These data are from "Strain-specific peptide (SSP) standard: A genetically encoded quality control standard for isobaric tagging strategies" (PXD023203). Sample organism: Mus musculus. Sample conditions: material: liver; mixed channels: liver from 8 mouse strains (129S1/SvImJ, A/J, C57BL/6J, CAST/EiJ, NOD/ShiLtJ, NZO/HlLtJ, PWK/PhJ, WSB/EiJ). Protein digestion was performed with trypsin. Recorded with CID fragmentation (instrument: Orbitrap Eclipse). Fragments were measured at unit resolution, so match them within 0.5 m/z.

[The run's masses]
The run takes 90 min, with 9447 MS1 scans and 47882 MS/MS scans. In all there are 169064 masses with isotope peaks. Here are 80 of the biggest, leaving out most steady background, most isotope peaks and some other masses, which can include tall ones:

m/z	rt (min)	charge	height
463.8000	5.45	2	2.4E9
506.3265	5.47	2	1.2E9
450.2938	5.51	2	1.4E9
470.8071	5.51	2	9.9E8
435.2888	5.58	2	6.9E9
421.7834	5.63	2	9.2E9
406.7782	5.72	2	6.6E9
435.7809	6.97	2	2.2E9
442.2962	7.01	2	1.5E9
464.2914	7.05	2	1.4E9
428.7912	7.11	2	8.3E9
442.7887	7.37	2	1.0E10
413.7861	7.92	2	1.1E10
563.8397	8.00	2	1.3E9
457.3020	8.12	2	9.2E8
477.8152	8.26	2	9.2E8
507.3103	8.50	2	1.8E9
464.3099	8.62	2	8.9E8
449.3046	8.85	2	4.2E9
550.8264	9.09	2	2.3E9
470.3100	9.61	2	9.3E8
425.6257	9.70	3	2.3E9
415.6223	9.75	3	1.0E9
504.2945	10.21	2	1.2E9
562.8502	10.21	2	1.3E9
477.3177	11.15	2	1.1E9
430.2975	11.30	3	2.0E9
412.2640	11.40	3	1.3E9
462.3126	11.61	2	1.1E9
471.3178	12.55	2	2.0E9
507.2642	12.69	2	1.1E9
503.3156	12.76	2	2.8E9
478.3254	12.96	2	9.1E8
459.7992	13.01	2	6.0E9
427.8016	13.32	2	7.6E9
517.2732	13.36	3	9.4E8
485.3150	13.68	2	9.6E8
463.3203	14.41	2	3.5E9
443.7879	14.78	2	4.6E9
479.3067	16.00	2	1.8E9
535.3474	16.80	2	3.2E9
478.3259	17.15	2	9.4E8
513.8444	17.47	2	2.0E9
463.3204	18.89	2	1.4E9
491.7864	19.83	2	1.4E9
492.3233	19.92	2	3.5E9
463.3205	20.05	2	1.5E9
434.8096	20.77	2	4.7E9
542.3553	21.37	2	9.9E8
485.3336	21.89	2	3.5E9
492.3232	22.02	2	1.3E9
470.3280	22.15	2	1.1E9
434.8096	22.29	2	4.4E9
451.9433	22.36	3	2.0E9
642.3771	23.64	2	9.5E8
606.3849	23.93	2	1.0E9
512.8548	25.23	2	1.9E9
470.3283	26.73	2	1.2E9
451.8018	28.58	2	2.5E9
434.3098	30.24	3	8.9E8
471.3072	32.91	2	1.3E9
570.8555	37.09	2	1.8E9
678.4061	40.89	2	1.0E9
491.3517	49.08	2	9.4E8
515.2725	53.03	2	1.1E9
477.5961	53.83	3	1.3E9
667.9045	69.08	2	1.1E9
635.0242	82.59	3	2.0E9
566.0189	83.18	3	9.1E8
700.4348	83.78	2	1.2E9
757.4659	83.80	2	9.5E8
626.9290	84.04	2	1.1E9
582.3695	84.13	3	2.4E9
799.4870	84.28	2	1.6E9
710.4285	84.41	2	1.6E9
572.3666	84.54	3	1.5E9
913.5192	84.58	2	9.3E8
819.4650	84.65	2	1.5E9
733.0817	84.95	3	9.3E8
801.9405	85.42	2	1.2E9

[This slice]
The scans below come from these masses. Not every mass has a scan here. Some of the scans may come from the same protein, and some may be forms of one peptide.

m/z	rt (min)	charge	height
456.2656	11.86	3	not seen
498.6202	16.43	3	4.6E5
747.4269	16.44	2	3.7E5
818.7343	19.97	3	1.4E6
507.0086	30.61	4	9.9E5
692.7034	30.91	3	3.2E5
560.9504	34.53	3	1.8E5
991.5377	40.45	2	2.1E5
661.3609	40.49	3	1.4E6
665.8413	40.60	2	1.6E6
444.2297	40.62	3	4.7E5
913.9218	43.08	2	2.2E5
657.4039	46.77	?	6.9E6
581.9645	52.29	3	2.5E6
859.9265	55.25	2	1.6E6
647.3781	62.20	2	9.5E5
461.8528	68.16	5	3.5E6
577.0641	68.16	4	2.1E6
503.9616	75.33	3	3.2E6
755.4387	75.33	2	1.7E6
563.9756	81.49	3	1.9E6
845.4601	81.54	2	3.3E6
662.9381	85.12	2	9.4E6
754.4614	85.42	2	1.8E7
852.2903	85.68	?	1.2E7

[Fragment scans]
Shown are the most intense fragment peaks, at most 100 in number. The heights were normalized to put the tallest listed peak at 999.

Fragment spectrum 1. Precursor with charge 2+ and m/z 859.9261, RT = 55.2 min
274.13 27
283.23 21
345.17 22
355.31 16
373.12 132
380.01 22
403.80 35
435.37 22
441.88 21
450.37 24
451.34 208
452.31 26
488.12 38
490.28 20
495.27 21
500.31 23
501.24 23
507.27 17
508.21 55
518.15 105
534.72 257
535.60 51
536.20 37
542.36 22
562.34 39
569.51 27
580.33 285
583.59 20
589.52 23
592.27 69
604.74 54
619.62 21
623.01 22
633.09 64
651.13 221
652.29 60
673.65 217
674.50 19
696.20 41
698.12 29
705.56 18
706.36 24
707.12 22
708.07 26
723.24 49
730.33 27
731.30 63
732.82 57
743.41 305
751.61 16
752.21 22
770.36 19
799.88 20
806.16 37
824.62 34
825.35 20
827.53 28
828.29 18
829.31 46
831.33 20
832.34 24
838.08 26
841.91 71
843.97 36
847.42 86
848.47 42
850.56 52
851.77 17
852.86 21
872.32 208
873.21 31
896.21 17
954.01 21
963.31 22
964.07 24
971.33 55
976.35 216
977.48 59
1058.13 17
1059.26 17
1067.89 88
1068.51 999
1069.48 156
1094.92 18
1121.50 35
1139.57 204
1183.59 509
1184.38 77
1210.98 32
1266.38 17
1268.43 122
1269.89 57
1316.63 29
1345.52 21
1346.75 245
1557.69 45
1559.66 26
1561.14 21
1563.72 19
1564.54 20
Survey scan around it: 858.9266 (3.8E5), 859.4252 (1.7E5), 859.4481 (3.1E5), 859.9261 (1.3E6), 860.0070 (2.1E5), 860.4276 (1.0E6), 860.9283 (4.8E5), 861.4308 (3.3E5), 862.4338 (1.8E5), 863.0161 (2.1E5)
Fragment annotation:
ion	m/z
y6+	1068.51
y7+	1183.59
y3+	743.41
y2+	580.33
y6++	534.72
y8+	1346.75
b6+	651.13
y8++	673.65
b9+	976.35
y1+	451.34
y4+	872.32
b10+	1139.57
y6+ isotope	1069.48
b4+	373.12
b11+	1268.43
b5-H2O+	518.15
b8+	847.42
b6-H2O+	633.09
b6+ isotope	652.29
b9+ isotope	977.48
a5+	508.21
b8-H2O+	829.31
b8+ isotope	848.47
y2-H2O+	562.34
b5+	536.20
b10-H2O+	1121.50
y4+ isotope	873.21
b7-H2O+	730.33
b3+	274.13
y1+ isotope	452.31
a4+	345.17
Peptide call: TDGVYDPVEYEK(+304.21)
Posterior probability: 99%

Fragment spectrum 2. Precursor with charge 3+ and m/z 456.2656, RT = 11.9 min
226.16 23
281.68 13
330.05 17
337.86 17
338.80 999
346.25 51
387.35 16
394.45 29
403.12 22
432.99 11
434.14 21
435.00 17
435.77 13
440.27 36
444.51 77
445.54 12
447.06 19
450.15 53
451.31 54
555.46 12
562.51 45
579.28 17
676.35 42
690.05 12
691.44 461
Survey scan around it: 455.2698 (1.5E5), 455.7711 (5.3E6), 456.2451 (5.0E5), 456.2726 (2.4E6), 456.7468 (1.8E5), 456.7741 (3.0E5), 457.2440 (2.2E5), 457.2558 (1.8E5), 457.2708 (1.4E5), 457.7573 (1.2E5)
Fragment annotation:
ion	m/z
y3++	338.80
b4+	691.44
b4++	346.25
y3+	676.35
y1++	226.16
Peptide call: (+304.21)-SSDPPQK(+304.21)
Posterior probability: 99%

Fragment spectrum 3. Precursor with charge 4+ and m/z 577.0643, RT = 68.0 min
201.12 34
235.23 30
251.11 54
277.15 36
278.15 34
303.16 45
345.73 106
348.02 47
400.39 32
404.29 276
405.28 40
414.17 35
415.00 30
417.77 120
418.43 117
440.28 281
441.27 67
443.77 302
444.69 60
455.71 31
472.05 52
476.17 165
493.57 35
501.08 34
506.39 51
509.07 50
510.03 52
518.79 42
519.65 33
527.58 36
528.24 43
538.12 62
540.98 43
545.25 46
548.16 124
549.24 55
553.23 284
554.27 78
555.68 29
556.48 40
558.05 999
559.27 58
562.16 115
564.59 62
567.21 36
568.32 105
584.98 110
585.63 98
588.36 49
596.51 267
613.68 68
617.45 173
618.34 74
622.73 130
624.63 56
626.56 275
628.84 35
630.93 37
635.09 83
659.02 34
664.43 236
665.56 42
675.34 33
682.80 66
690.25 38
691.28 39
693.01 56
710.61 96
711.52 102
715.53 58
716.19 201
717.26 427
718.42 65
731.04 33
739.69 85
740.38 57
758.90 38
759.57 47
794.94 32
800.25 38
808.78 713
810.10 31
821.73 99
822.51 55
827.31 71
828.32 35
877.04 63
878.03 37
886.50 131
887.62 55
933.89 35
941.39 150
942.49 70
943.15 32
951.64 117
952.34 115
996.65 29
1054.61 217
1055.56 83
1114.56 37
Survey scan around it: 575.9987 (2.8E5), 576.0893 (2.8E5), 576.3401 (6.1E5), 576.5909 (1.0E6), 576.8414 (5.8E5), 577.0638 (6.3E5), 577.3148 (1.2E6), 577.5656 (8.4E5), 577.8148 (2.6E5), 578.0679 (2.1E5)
Fragment annotation:
ion	m/z
y9++	558.05
b11++	808.78
y7++	443.77
y4+	553.23
y3+	440.28
b1+	404.29
y10++	626.56
b7++	596.51
b3+	664.43
b6+	1054.61
b5+	941.39
y7+	886.50
b13+++	622.73
y13+++	548.16
y15++	951.64
b12+++	584.98
y5++	345.73
y13++	821.73
b9++	710.61
b6+ isotope	1055.56
y4+ isotope	554.27
b5+ isotope	942.49
y3+ isotope	441.27
b12++	877.04
y7+ isotope	887.62
y2+	303.16
b3+ isotope	665.56
b1+ isotope	405.28
b10++	758.90
y9+	1114.56
Peptide call: (+304.21)-VPYYNIHPMPVHLHQR
Posterior probability: 99%

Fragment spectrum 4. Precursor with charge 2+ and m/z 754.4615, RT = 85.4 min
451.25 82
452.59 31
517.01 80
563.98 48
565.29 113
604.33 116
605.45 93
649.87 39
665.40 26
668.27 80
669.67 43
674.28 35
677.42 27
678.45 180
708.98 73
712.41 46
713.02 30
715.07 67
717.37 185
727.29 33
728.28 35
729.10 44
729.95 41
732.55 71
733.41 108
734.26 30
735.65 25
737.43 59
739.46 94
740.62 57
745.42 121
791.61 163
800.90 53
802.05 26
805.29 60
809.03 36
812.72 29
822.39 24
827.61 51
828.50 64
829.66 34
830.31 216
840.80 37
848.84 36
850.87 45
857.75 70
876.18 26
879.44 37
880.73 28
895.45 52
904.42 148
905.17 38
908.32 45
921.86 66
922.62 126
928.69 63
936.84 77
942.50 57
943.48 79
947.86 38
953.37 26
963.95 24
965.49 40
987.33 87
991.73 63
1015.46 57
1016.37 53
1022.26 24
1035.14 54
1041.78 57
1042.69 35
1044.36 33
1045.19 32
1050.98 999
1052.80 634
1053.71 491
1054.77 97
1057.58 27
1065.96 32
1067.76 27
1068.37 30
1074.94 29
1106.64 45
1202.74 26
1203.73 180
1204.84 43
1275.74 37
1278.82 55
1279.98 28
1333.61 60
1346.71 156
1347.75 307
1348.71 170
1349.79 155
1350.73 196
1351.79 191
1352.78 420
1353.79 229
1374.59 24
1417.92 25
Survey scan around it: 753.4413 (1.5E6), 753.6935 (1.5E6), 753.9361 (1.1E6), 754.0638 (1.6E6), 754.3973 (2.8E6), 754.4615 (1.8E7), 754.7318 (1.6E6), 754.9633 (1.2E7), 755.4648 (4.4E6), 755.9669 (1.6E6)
Fragment annotation:
ion	m/z
y7+	830.31
y6+	717.37
b3+	678.45
b8-NH3+	1203.73
b4+	791.61
b5+	904.42
p-H2O++	745.42
y5+	604.33
b2+	565.29
y8+	943.48
b6+	991.73
y9+	1106.64
b8-NH3+ isotope	1204.84
b8-H2O+	1202.74
Peptide call: (+304.21)-PYLLISTQIR
Posterior probability: 90%

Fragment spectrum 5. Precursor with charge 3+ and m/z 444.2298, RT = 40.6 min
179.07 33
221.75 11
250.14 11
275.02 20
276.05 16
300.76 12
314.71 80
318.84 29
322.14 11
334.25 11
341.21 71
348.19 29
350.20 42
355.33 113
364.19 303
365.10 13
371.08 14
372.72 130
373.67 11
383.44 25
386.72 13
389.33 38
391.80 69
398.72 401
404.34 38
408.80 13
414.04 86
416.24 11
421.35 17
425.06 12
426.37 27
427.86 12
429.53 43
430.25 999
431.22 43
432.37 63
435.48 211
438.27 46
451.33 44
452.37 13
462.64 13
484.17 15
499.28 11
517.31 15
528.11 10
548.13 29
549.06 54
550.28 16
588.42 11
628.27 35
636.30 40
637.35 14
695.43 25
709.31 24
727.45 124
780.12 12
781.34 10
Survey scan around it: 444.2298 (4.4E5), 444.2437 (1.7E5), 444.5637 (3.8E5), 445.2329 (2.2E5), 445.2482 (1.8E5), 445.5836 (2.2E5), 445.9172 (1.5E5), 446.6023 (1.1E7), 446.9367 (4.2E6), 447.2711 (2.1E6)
Fragment annotation:
ion	m/z
b4++	391.80
y5+	636.30
y3+	389.33
y5++	318.84
b2+	548.13
b3+	695.43
y5+ isotope	637.35
Peptide call: (+304.21)-ENFSC(+57.02)LTR
Posterior probability: 90%

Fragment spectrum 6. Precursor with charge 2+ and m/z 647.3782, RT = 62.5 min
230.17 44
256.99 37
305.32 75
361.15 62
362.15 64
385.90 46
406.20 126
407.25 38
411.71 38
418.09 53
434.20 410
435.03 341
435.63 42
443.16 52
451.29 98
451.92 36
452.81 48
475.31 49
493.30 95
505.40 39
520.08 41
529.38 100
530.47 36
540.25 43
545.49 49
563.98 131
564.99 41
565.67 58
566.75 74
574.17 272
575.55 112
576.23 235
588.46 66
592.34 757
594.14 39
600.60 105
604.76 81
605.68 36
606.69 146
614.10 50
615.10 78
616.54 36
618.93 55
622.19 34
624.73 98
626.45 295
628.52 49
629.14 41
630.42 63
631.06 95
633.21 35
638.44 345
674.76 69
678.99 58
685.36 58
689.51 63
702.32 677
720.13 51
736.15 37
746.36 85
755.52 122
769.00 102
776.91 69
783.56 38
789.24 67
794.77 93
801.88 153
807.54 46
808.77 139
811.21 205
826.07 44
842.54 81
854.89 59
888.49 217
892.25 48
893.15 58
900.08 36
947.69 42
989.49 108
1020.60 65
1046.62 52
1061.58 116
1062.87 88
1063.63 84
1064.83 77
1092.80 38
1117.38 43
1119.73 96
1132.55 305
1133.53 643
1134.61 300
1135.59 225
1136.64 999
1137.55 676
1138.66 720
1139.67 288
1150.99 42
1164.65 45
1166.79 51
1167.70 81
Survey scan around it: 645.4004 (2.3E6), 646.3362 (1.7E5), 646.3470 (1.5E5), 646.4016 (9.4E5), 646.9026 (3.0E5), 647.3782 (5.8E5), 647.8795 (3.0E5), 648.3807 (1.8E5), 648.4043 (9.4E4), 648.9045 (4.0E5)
Fragment annotation:
ion	m/z
b3+	592.34
y6+	702.32
p-H2O++	638.44
y8+	888.49
b1+	406.20
b8+	1119.73
b2+	493.30
b7+	1020.60
b4+	689.51
y3+	361.15
y6-NH3+	685.36
b2-H2O+	475.31
b1+ isotope	407.25
Peptide call: (+304.21)-TSVPPFSVR
Posterior probability: 90%

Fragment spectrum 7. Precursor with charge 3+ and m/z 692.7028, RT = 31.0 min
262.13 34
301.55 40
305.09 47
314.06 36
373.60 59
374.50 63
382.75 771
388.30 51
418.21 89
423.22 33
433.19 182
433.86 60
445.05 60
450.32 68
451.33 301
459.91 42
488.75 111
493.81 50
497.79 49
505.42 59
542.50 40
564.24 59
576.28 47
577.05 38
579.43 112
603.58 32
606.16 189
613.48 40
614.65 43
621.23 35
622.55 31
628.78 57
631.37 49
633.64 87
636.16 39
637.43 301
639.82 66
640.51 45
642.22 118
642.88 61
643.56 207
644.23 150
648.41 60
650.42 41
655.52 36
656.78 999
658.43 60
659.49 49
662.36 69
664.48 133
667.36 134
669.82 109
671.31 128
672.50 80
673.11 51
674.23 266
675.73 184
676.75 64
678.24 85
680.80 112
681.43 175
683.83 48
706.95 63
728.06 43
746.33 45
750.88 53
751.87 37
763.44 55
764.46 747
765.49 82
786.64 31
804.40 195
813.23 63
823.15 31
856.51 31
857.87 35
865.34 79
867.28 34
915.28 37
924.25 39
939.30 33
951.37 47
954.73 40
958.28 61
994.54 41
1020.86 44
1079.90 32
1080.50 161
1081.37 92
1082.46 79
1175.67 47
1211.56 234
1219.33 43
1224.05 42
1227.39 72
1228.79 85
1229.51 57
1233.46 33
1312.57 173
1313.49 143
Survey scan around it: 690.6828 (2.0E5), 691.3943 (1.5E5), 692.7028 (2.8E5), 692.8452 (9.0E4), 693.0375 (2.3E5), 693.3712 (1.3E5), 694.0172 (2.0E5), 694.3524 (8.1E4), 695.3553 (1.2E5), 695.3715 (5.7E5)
Fragment annotation:
ion	m/z
b10++	656.78
y4++	382.75
y4+	764.46
y1+	451.33
b9+	1211.56
b13-H2O++	804.40
b9++	606.16
y5++ or y1-H2O+	433.19
b10+	1312.57
b10+ isotope	1313.49
y3+	667.36
b1+	418.21
y4+ isotope	765.49
b2+	505.42
y6+	994.54
Peptide call: (+304.21)-LSSSSTSQETPSEK(+304.21)
Posterior probability: 99%

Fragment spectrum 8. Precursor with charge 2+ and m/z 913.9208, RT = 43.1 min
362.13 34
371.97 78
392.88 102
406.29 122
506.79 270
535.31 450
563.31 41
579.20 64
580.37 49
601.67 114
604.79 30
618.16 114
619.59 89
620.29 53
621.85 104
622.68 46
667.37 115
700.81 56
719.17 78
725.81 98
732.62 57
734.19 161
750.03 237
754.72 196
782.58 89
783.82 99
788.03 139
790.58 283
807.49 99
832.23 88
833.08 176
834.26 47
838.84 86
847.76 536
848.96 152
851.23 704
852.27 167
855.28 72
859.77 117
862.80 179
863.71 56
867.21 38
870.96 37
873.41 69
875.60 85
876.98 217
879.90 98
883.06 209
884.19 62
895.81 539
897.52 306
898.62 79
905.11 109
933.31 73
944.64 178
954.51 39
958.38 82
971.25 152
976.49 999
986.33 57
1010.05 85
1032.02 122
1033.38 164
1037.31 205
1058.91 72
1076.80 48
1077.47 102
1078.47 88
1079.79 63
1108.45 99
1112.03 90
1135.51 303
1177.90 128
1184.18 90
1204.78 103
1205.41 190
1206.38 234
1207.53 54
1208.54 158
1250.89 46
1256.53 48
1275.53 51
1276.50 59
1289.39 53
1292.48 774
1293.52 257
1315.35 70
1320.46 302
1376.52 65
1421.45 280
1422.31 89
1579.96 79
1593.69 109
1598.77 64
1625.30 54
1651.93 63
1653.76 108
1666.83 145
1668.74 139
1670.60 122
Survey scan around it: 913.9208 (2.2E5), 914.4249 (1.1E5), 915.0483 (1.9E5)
Fragment annotation:
ion	m/z
b6+	976.49
y12+	1292.48
y8+	851.23
b2+	535.31
b9+	1320.46
y13+ or b10+	1421.45
y12+ isotope	1293.52
y7+	750.03
y9+	1037.31
b8+	1205.41
y8+ isotope	852.27
b1+ or y4+	406.29
p-H2O++	905.11
b12+	1593.69
b7+	1077.47
y10+	1108.45
b7+ isotope	1078.47
b6-H2O+	958.38
b4+	719.17
y12-NH3+	1275.53
Peptide call: (+304.21)-TEPSAWTQDTGDTN
Posterior probability: 99%

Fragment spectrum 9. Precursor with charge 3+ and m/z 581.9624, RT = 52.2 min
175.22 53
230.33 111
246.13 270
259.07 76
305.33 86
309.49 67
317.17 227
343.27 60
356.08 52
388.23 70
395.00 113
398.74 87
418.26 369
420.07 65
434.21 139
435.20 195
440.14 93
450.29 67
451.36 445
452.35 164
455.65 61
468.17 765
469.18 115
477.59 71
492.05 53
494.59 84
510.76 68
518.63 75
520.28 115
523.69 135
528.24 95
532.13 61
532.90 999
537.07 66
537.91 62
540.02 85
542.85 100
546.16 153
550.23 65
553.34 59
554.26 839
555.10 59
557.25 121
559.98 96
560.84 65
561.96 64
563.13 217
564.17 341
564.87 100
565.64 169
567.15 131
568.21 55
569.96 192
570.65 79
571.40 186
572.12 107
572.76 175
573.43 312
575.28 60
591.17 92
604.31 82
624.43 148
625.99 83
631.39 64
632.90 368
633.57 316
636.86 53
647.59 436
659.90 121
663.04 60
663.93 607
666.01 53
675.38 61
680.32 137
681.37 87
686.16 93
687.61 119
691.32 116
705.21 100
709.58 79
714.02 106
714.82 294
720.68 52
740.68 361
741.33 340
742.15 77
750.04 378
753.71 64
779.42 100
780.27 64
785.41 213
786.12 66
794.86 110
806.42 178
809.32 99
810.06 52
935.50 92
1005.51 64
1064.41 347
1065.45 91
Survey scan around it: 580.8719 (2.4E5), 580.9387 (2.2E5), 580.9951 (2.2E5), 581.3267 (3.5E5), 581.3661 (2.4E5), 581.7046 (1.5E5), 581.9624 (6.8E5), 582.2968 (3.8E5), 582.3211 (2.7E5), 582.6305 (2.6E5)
Fragment annotation:
ion	m/z
b7++	532.90
b6++	468.17
y12++ or b9++	663.93
b11++	750.04
y4+ or b1+	418.26
b7+	1064.41
b8-H2O++	573.43
b10++	714.82
y2+	246.13
y3+	317.17
b12++	785.41
b5+	806.42
y6+	680.32
b7-H2O++	523.69
b4+	691.32
y7+	809.32
b6+	935.50
b7+ isotope	1065.45
b3+	604.31
y10++	570.65
y1+	175.22
Peptide call: (+304.21)-LDASDEEVYTAAR
Posterior probability: 99%

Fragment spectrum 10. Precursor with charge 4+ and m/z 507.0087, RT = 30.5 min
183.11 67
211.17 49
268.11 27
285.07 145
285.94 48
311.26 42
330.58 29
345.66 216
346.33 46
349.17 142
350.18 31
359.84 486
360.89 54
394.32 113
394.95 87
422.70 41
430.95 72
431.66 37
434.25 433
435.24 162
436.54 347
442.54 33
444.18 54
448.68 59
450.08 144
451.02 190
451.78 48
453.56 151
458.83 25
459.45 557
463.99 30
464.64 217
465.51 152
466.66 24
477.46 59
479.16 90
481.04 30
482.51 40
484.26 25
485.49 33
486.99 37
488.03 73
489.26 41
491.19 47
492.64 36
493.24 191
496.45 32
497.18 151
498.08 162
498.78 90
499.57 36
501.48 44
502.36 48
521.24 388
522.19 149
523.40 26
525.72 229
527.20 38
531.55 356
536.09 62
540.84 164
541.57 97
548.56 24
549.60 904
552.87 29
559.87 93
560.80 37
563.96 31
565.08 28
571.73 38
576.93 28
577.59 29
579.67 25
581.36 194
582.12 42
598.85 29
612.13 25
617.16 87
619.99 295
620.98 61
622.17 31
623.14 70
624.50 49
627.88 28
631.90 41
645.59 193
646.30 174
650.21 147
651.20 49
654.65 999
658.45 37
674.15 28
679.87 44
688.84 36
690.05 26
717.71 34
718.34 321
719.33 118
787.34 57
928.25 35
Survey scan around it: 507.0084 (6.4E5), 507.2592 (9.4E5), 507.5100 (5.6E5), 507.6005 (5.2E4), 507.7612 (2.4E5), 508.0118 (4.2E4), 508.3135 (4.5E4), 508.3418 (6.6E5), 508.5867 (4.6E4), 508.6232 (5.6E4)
Fragment annotation:
ion	m/z
y12++	654.65
y10++	549.60
b9+++	459.45
b3++	359.84
b1+	434.25
y5+	521.24
y14+++	531.55
y12+++	436.54
b3+	718.34
b8++	619.99
b2+	581.36
b1+ isotope	435.24
y5+ isotope	522.19
y6+	650.21
y3+	349.17
b3+ isotope	719.33
y7++	394.32
b12+++	559.87
y7+	787.34
y6+ isotope	651.20
y3+ isotope	350.18
Peptide call: (+304.21)-EFHPLPVNHEGDSSR
Posterior probability: 99%

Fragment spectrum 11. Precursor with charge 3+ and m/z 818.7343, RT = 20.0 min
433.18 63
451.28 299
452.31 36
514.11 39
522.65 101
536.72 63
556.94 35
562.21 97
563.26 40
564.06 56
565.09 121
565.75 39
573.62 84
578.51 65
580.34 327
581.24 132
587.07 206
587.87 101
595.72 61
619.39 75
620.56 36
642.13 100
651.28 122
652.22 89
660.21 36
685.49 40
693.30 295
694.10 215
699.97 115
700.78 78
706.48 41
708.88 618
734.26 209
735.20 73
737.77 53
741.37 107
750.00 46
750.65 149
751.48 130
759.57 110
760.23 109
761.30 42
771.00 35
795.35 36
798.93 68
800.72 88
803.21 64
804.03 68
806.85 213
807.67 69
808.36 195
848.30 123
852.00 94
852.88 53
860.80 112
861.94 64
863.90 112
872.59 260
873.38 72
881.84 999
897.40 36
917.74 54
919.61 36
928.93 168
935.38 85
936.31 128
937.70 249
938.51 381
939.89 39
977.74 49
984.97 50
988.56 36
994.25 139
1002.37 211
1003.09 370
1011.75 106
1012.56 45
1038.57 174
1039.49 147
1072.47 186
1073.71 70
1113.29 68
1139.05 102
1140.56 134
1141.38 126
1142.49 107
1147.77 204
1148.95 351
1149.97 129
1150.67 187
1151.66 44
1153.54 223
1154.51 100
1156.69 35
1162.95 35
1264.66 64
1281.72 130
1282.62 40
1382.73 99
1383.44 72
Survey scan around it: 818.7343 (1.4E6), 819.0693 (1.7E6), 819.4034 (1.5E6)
Fragment annotation:
ion	m/z
b13++	881.84
b10++	708.88
y2+	580.34
y1+	451.28
y3+	693.30
y7+	1153.54
b15++ or y15-H2O++	1002.37
b4+	734.26
y4+	808.36
b7+	1072.47
y6+	1038.57
b14-H2O++	928.93
y2+ isotope	581.24
y8+	1281.72
b5+	848.30
b9++	651.28
b10-H2O++	699.97
y12++	860.80
b11++	759.57
y10++	760.23
y15++	1011.75
y7+ isotope	1154.51
y9+	1382.73
y12-H2O++	852.00
b6+	935.38
b3+	619.39
b4+ isotope	735.20
y11++	804.03
b7++	536.72
y8+ isotope	1282.62
y1+ isotope	452.31
b3+ isotope	620.56
Peptide call: (+304.21)-QGEDNSHTQDTEDLEK(+304.21)
Posterior probability: 99%

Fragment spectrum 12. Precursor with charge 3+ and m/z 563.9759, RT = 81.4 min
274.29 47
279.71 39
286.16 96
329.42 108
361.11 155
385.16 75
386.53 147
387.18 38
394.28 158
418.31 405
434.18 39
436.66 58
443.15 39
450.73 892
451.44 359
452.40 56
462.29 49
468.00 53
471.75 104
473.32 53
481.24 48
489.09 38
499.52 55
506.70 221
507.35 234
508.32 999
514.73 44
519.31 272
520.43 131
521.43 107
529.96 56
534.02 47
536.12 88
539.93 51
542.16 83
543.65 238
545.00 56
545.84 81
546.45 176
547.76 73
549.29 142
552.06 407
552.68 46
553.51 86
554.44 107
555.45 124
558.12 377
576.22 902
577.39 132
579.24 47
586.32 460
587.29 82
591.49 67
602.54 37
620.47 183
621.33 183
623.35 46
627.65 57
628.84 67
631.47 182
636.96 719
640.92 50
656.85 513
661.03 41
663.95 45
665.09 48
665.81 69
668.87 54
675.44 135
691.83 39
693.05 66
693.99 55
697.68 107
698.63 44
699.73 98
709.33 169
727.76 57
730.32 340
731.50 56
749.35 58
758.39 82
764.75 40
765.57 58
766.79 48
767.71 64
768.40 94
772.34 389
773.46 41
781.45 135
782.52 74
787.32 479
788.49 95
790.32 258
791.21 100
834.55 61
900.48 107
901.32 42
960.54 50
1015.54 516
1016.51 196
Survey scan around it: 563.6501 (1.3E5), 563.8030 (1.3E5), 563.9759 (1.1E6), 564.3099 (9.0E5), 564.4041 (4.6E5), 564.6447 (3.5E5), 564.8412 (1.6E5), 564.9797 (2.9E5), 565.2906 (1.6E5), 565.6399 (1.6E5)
Fragment annotation:
ion	m/z
b6++	508.32
y6+	576.22
b9++	636.96
b6+	1015.54
b4+	787.32
b8++	586.32
y4+	418.31
b3+	730.32
y5+	519.31
y8+	790.32
b6+ isotope	1016.51
b2+	631.47
b11++	709.33
y3+	361.11
y7+	675.44
y6+ isotope	577.39
b5+	900.48
y8+ isotope	791.21
b4+ isotope	788.49
b12++	758.39
b3+ isotope	731.50
y10+	960.54
y2+	274.29
b5+ isotope	901.32
Peptide call: (+304.21)-YYVGIDVGTGSVR
Posterior probability: 99%

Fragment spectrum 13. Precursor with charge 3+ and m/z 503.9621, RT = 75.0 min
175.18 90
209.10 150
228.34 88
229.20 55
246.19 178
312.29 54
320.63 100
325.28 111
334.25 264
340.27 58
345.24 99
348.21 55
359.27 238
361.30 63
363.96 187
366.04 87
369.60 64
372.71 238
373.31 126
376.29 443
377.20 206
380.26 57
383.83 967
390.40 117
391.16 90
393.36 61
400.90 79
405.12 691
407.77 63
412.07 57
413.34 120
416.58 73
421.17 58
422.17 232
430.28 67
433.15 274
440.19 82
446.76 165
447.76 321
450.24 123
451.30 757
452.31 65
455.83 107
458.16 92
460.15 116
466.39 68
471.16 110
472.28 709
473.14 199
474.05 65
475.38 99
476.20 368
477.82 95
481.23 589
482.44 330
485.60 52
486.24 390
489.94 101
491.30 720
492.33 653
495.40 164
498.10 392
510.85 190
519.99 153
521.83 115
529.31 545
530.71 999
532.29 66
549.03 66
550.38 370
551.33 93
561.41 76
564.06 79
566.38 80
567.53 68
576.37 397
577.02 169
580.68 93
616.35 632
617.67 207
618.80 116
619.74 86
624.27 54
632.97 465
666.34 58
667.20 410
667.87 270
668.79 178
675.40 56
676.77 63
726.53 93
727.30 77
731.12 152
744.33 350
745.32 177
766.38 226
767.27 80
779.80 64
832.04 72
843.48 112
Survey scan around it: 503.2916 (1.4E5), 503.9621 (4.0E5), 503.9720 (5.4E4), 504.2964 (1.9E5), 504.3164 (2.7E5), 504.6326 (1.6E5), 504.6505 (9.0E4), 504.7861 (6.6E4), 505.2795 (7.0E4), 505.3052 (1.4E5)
Fragment annotation:
ion	m/z
b6++	491.30
y4+	472.28
a1+	405.12
y6+	616.35
y5+	529.31
b9++	632.97
b3+	667.20
b8++	576.37
p-H2O+++	498.10
y7+	744.33
b5++	447.76
b1+	433.15
y7++	372.71
y3+	359.27
y8++	422.17
b4+	766.38
y4+ isotope	473.14
y2+	246.19
y7+ isotope	745.32
b7++	519.99
y8+	843.48
y1+	175.18
b4+ isotope	767.27
Peptide call: (+304.21)-QSFVQSGLLAR
Posterior probability: 99%

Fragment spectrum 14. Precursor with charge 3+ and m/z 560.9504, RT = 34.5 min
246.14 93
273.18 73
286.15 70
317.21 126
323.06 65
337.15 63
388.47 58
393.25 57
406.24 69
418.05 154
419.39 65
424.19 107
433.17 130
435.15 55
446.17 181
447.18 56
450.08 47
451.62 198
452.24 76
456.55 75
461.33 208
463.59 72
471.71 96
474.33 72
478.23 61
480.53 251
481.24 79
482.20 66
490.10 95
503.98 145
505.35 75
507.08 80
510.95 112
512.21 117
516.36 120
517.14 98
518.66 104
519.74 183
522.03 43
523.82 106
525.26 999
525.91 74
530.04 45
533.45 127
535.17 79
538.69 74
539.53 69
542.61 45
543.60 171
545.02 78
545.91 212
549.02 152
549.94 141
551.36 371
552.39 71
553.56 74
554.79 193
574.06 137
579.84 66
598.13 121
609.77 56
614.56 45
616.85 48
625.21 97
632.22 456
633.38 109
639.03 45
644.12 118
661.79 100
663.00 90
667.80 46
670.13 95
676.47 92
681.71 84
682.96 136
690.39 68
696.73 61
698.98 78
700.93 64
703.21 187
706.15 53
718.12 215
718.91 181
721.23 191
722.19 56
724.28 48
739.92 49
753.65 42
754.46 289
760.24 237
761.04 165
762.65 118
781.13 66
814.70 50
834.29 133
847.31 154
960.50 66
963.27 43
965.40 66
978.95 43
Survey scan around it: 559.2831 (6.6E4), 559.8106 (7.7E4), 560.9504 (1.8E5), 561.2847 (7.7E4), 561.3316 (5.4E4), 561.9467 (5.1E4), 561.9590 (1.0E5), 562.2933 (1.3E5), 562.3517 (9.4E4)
Fragment annotation:
ion	m/z
b8++	525.26
y6+	632.22
y8+	760.24
b4+	721.23
y7+	703.21
y4+	446.17
y9+	847.31
b11++	682.96
b5+	834.29
b8-H2O++	516.36
y6+ isotope	633.38
y9++	424.19
y2+	246.14
b2+	505.35
y4+ isotope	447.18
b4+ isotope	722.19
Peptide call: (+304.21)-AQ(+0.98)SELSGAADEAAR
Posterior probability: 95%

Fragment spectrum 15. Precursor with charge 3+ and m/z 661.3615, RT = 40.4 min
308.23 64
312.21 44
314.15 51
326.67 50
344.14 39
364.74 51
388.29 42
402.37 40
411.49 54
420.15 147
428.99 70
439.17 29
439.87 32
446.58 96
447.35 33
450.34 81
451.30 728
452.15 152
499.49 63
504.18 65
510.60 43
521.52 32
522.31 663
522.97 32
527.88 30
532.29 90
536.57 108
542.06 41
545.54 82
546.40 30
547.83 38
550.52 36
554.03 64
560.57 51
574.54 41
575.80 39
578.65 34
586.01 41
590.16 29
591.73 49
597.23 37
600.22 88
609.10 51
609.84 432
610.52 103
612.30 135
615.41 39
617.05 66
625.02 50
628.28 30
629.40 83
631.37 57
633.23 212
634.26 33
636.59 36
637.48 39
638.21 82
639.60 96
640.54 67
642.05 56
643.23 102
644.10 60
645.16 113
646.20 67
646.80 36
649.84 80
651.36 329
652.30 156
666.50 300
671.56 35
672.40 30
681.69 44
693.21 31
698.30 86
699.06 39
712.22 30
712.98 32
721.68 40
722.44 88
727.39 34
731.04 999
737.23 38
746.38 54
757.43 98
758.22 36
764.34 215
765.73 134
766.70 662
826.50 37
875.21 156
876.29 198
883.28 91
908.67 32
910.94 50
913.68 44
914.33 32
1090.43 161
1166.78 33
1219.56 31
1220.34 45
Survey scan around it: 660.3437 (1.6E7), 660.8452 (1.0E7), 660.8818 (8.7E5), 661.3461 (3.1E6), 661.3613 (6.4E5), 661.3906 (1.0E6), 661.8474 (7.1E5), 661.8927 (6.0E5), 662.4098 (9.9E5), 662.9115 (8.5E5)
Fragment annotation:
ion	m/z
b10++	731.04
y1+	451.30
y2+	522.31
b11++	766.70
b8++	609.84
y3+	651.36
b9++	666.50
y4+	764.34
y3-H2O+	633.23
b7+	1090.43
y3+ isotope	652.30
b5+	875.21
y1+ isotope	452.15
b1+	420.15
b3+	645.16
b11-H2O++	757.43
b7++ or y7-H2O++	545.54
Peptide call: (+304.21)-DPQTESQQLEAK(+304.21)
Posterior probability: 99%

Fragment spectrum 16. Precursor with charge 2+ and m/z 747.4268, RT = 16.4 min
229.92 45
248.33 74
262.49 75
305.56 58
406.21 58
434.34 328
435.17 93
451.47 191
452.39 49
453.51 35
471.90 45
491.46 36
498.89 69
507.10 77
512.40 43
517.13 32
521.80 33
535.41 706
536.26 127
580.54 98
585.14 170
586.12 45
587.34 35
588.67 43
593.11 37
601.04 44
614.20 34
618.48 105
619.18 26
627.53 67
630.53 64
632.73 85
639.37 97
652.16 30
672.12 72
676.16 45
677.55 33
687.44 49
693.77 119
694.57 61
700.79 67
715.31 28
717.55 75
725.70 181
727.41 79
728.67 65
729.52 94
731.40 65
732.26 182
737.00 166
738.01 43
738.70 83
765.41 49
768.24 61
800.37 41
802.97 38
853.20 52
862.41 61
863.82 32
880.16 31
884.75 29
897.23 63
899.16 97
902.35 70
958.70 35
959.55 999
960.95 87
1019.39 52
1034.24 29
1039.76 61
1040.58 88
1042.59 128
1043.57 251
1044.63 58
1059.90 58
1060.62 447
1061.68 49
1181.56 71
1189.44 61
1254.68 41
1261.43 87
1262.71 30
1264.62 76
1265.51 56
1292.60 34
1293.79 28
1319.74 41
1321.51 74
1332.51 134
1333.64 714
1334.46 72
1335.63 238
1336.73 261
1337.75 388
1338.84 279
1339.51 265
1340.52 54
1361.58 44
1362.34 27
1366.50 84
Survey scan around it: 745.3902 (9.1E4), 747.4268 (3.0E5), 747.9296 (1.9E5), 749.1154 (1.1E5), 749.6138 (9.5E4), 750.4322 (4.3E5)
Fragment annotation:
ion	m/z
y6+	959.55
b2+	535.41
y7+	1060.62
b1+	434.34
b7+	1043.57
y1+	451.47
y7-H2O+	1042.59
b2+ isotope	536.26
y2+	580.54
b4+	729.52
b1+ isotope	435.17
b3+	632.73
p-H2O++	738.70
b7+ isotope	1044.63
y1+ isotope	452.39
y7+ isotope	1061.68
y4+	765.41
y3-NH3+	677.55
Peptide call: (+304.21)-ETPPANEK(+304.21)
Posterior probability: 99%

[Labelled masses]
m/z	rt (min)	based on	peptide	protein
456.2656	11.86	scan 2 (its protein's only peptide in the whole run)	(+304.21)-SSDPPQK(+304.21)	Patj (rests on one peptide)
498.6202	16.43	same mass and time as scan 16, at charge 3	(+304.21)-ETPPANEK(+304.21)	Alas1
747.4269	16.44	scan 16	(+304.21)-ETPPANEK(+304.21)	Alas1
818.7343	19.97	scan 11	(+304.21)-QGEDNSHTQDTEDLEK(+304.21)	Mtdh
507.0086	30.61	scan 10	(+304.21)-EFHPLPVNHEGDSSR	Fggy
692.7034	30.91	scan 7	(+304.21)-LSSSSTSQETPSEK(+304.21)	Fam210a
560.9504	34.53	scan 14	(+304.21)-AQ(+0.98)SELSGAADEAAR	Atp5f1d
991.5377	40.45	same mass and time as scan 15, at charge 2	(+304.21)-DPQTESQQLEAK(+304.21)	Bag3
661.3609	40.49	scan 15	(+304.21)-DPQTESQQLEAK(+304.21)	Bag3
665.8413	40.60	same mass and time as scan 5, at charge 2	(+304.21)-ENFSC(+57.02)LTR	Mdh1
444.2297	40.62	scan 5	(+304.21)-ENFSC(+57.02)LTR	Mdh1
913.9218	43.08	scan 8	(+304.21)-TEPSAWTQDTGDTN	Mtdh
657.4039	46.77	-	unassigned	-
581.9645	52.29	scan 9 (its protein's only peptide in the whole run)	(+304.21)-LDASDEEVYTAAR	Abcb8 (rests on one peptide)
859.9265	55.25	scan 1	TDGVYDPVEYEK(+304.21)	Aass
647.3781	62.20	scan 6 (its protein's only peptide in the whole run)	(+304.21)-TSVPPFSVR	Ca14 (rests on one peptide)
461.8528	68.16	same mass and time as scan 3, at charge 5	(+304.21)-VPYYNIHPMPVHLHQR	H6pd
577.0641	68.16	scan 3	(+304.21)-VPYYNIHPMPVHLHQR	H6pd
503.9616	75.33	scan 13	(+304.21)-QSFVQSGLLAR	Ttc36
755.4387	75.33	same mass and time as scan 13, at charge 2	(+304.21)-QSFVQSGLLAR	Ttc36
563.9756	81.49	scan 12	(+304.21)-YYVGIDVGTGSVR	Fggy
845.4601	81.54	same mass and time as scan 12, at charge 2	(+304.21)-YYVGIDVGTGSVR	Fggy
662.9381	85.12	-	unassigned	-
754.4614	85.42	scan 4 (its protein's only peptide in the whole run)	(+304.21)-PYLLISTQIR	Gchfr (rests on one peptide)
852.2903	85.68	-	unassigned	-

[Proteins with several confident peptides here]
- Scans 8 and 11: 2 peptides of Protein LYRIC (Mtdh, Q80WJ7). These scans cover residues 314-327 and 449-464 of its 579 residues.
- Scans 10 and 12: 2 peptides of FGGY carbohydrate kinase domain-containing protein (Fggy, A2AJL3). These scans cover residues 12-24 and 96-110 of its 552 residues.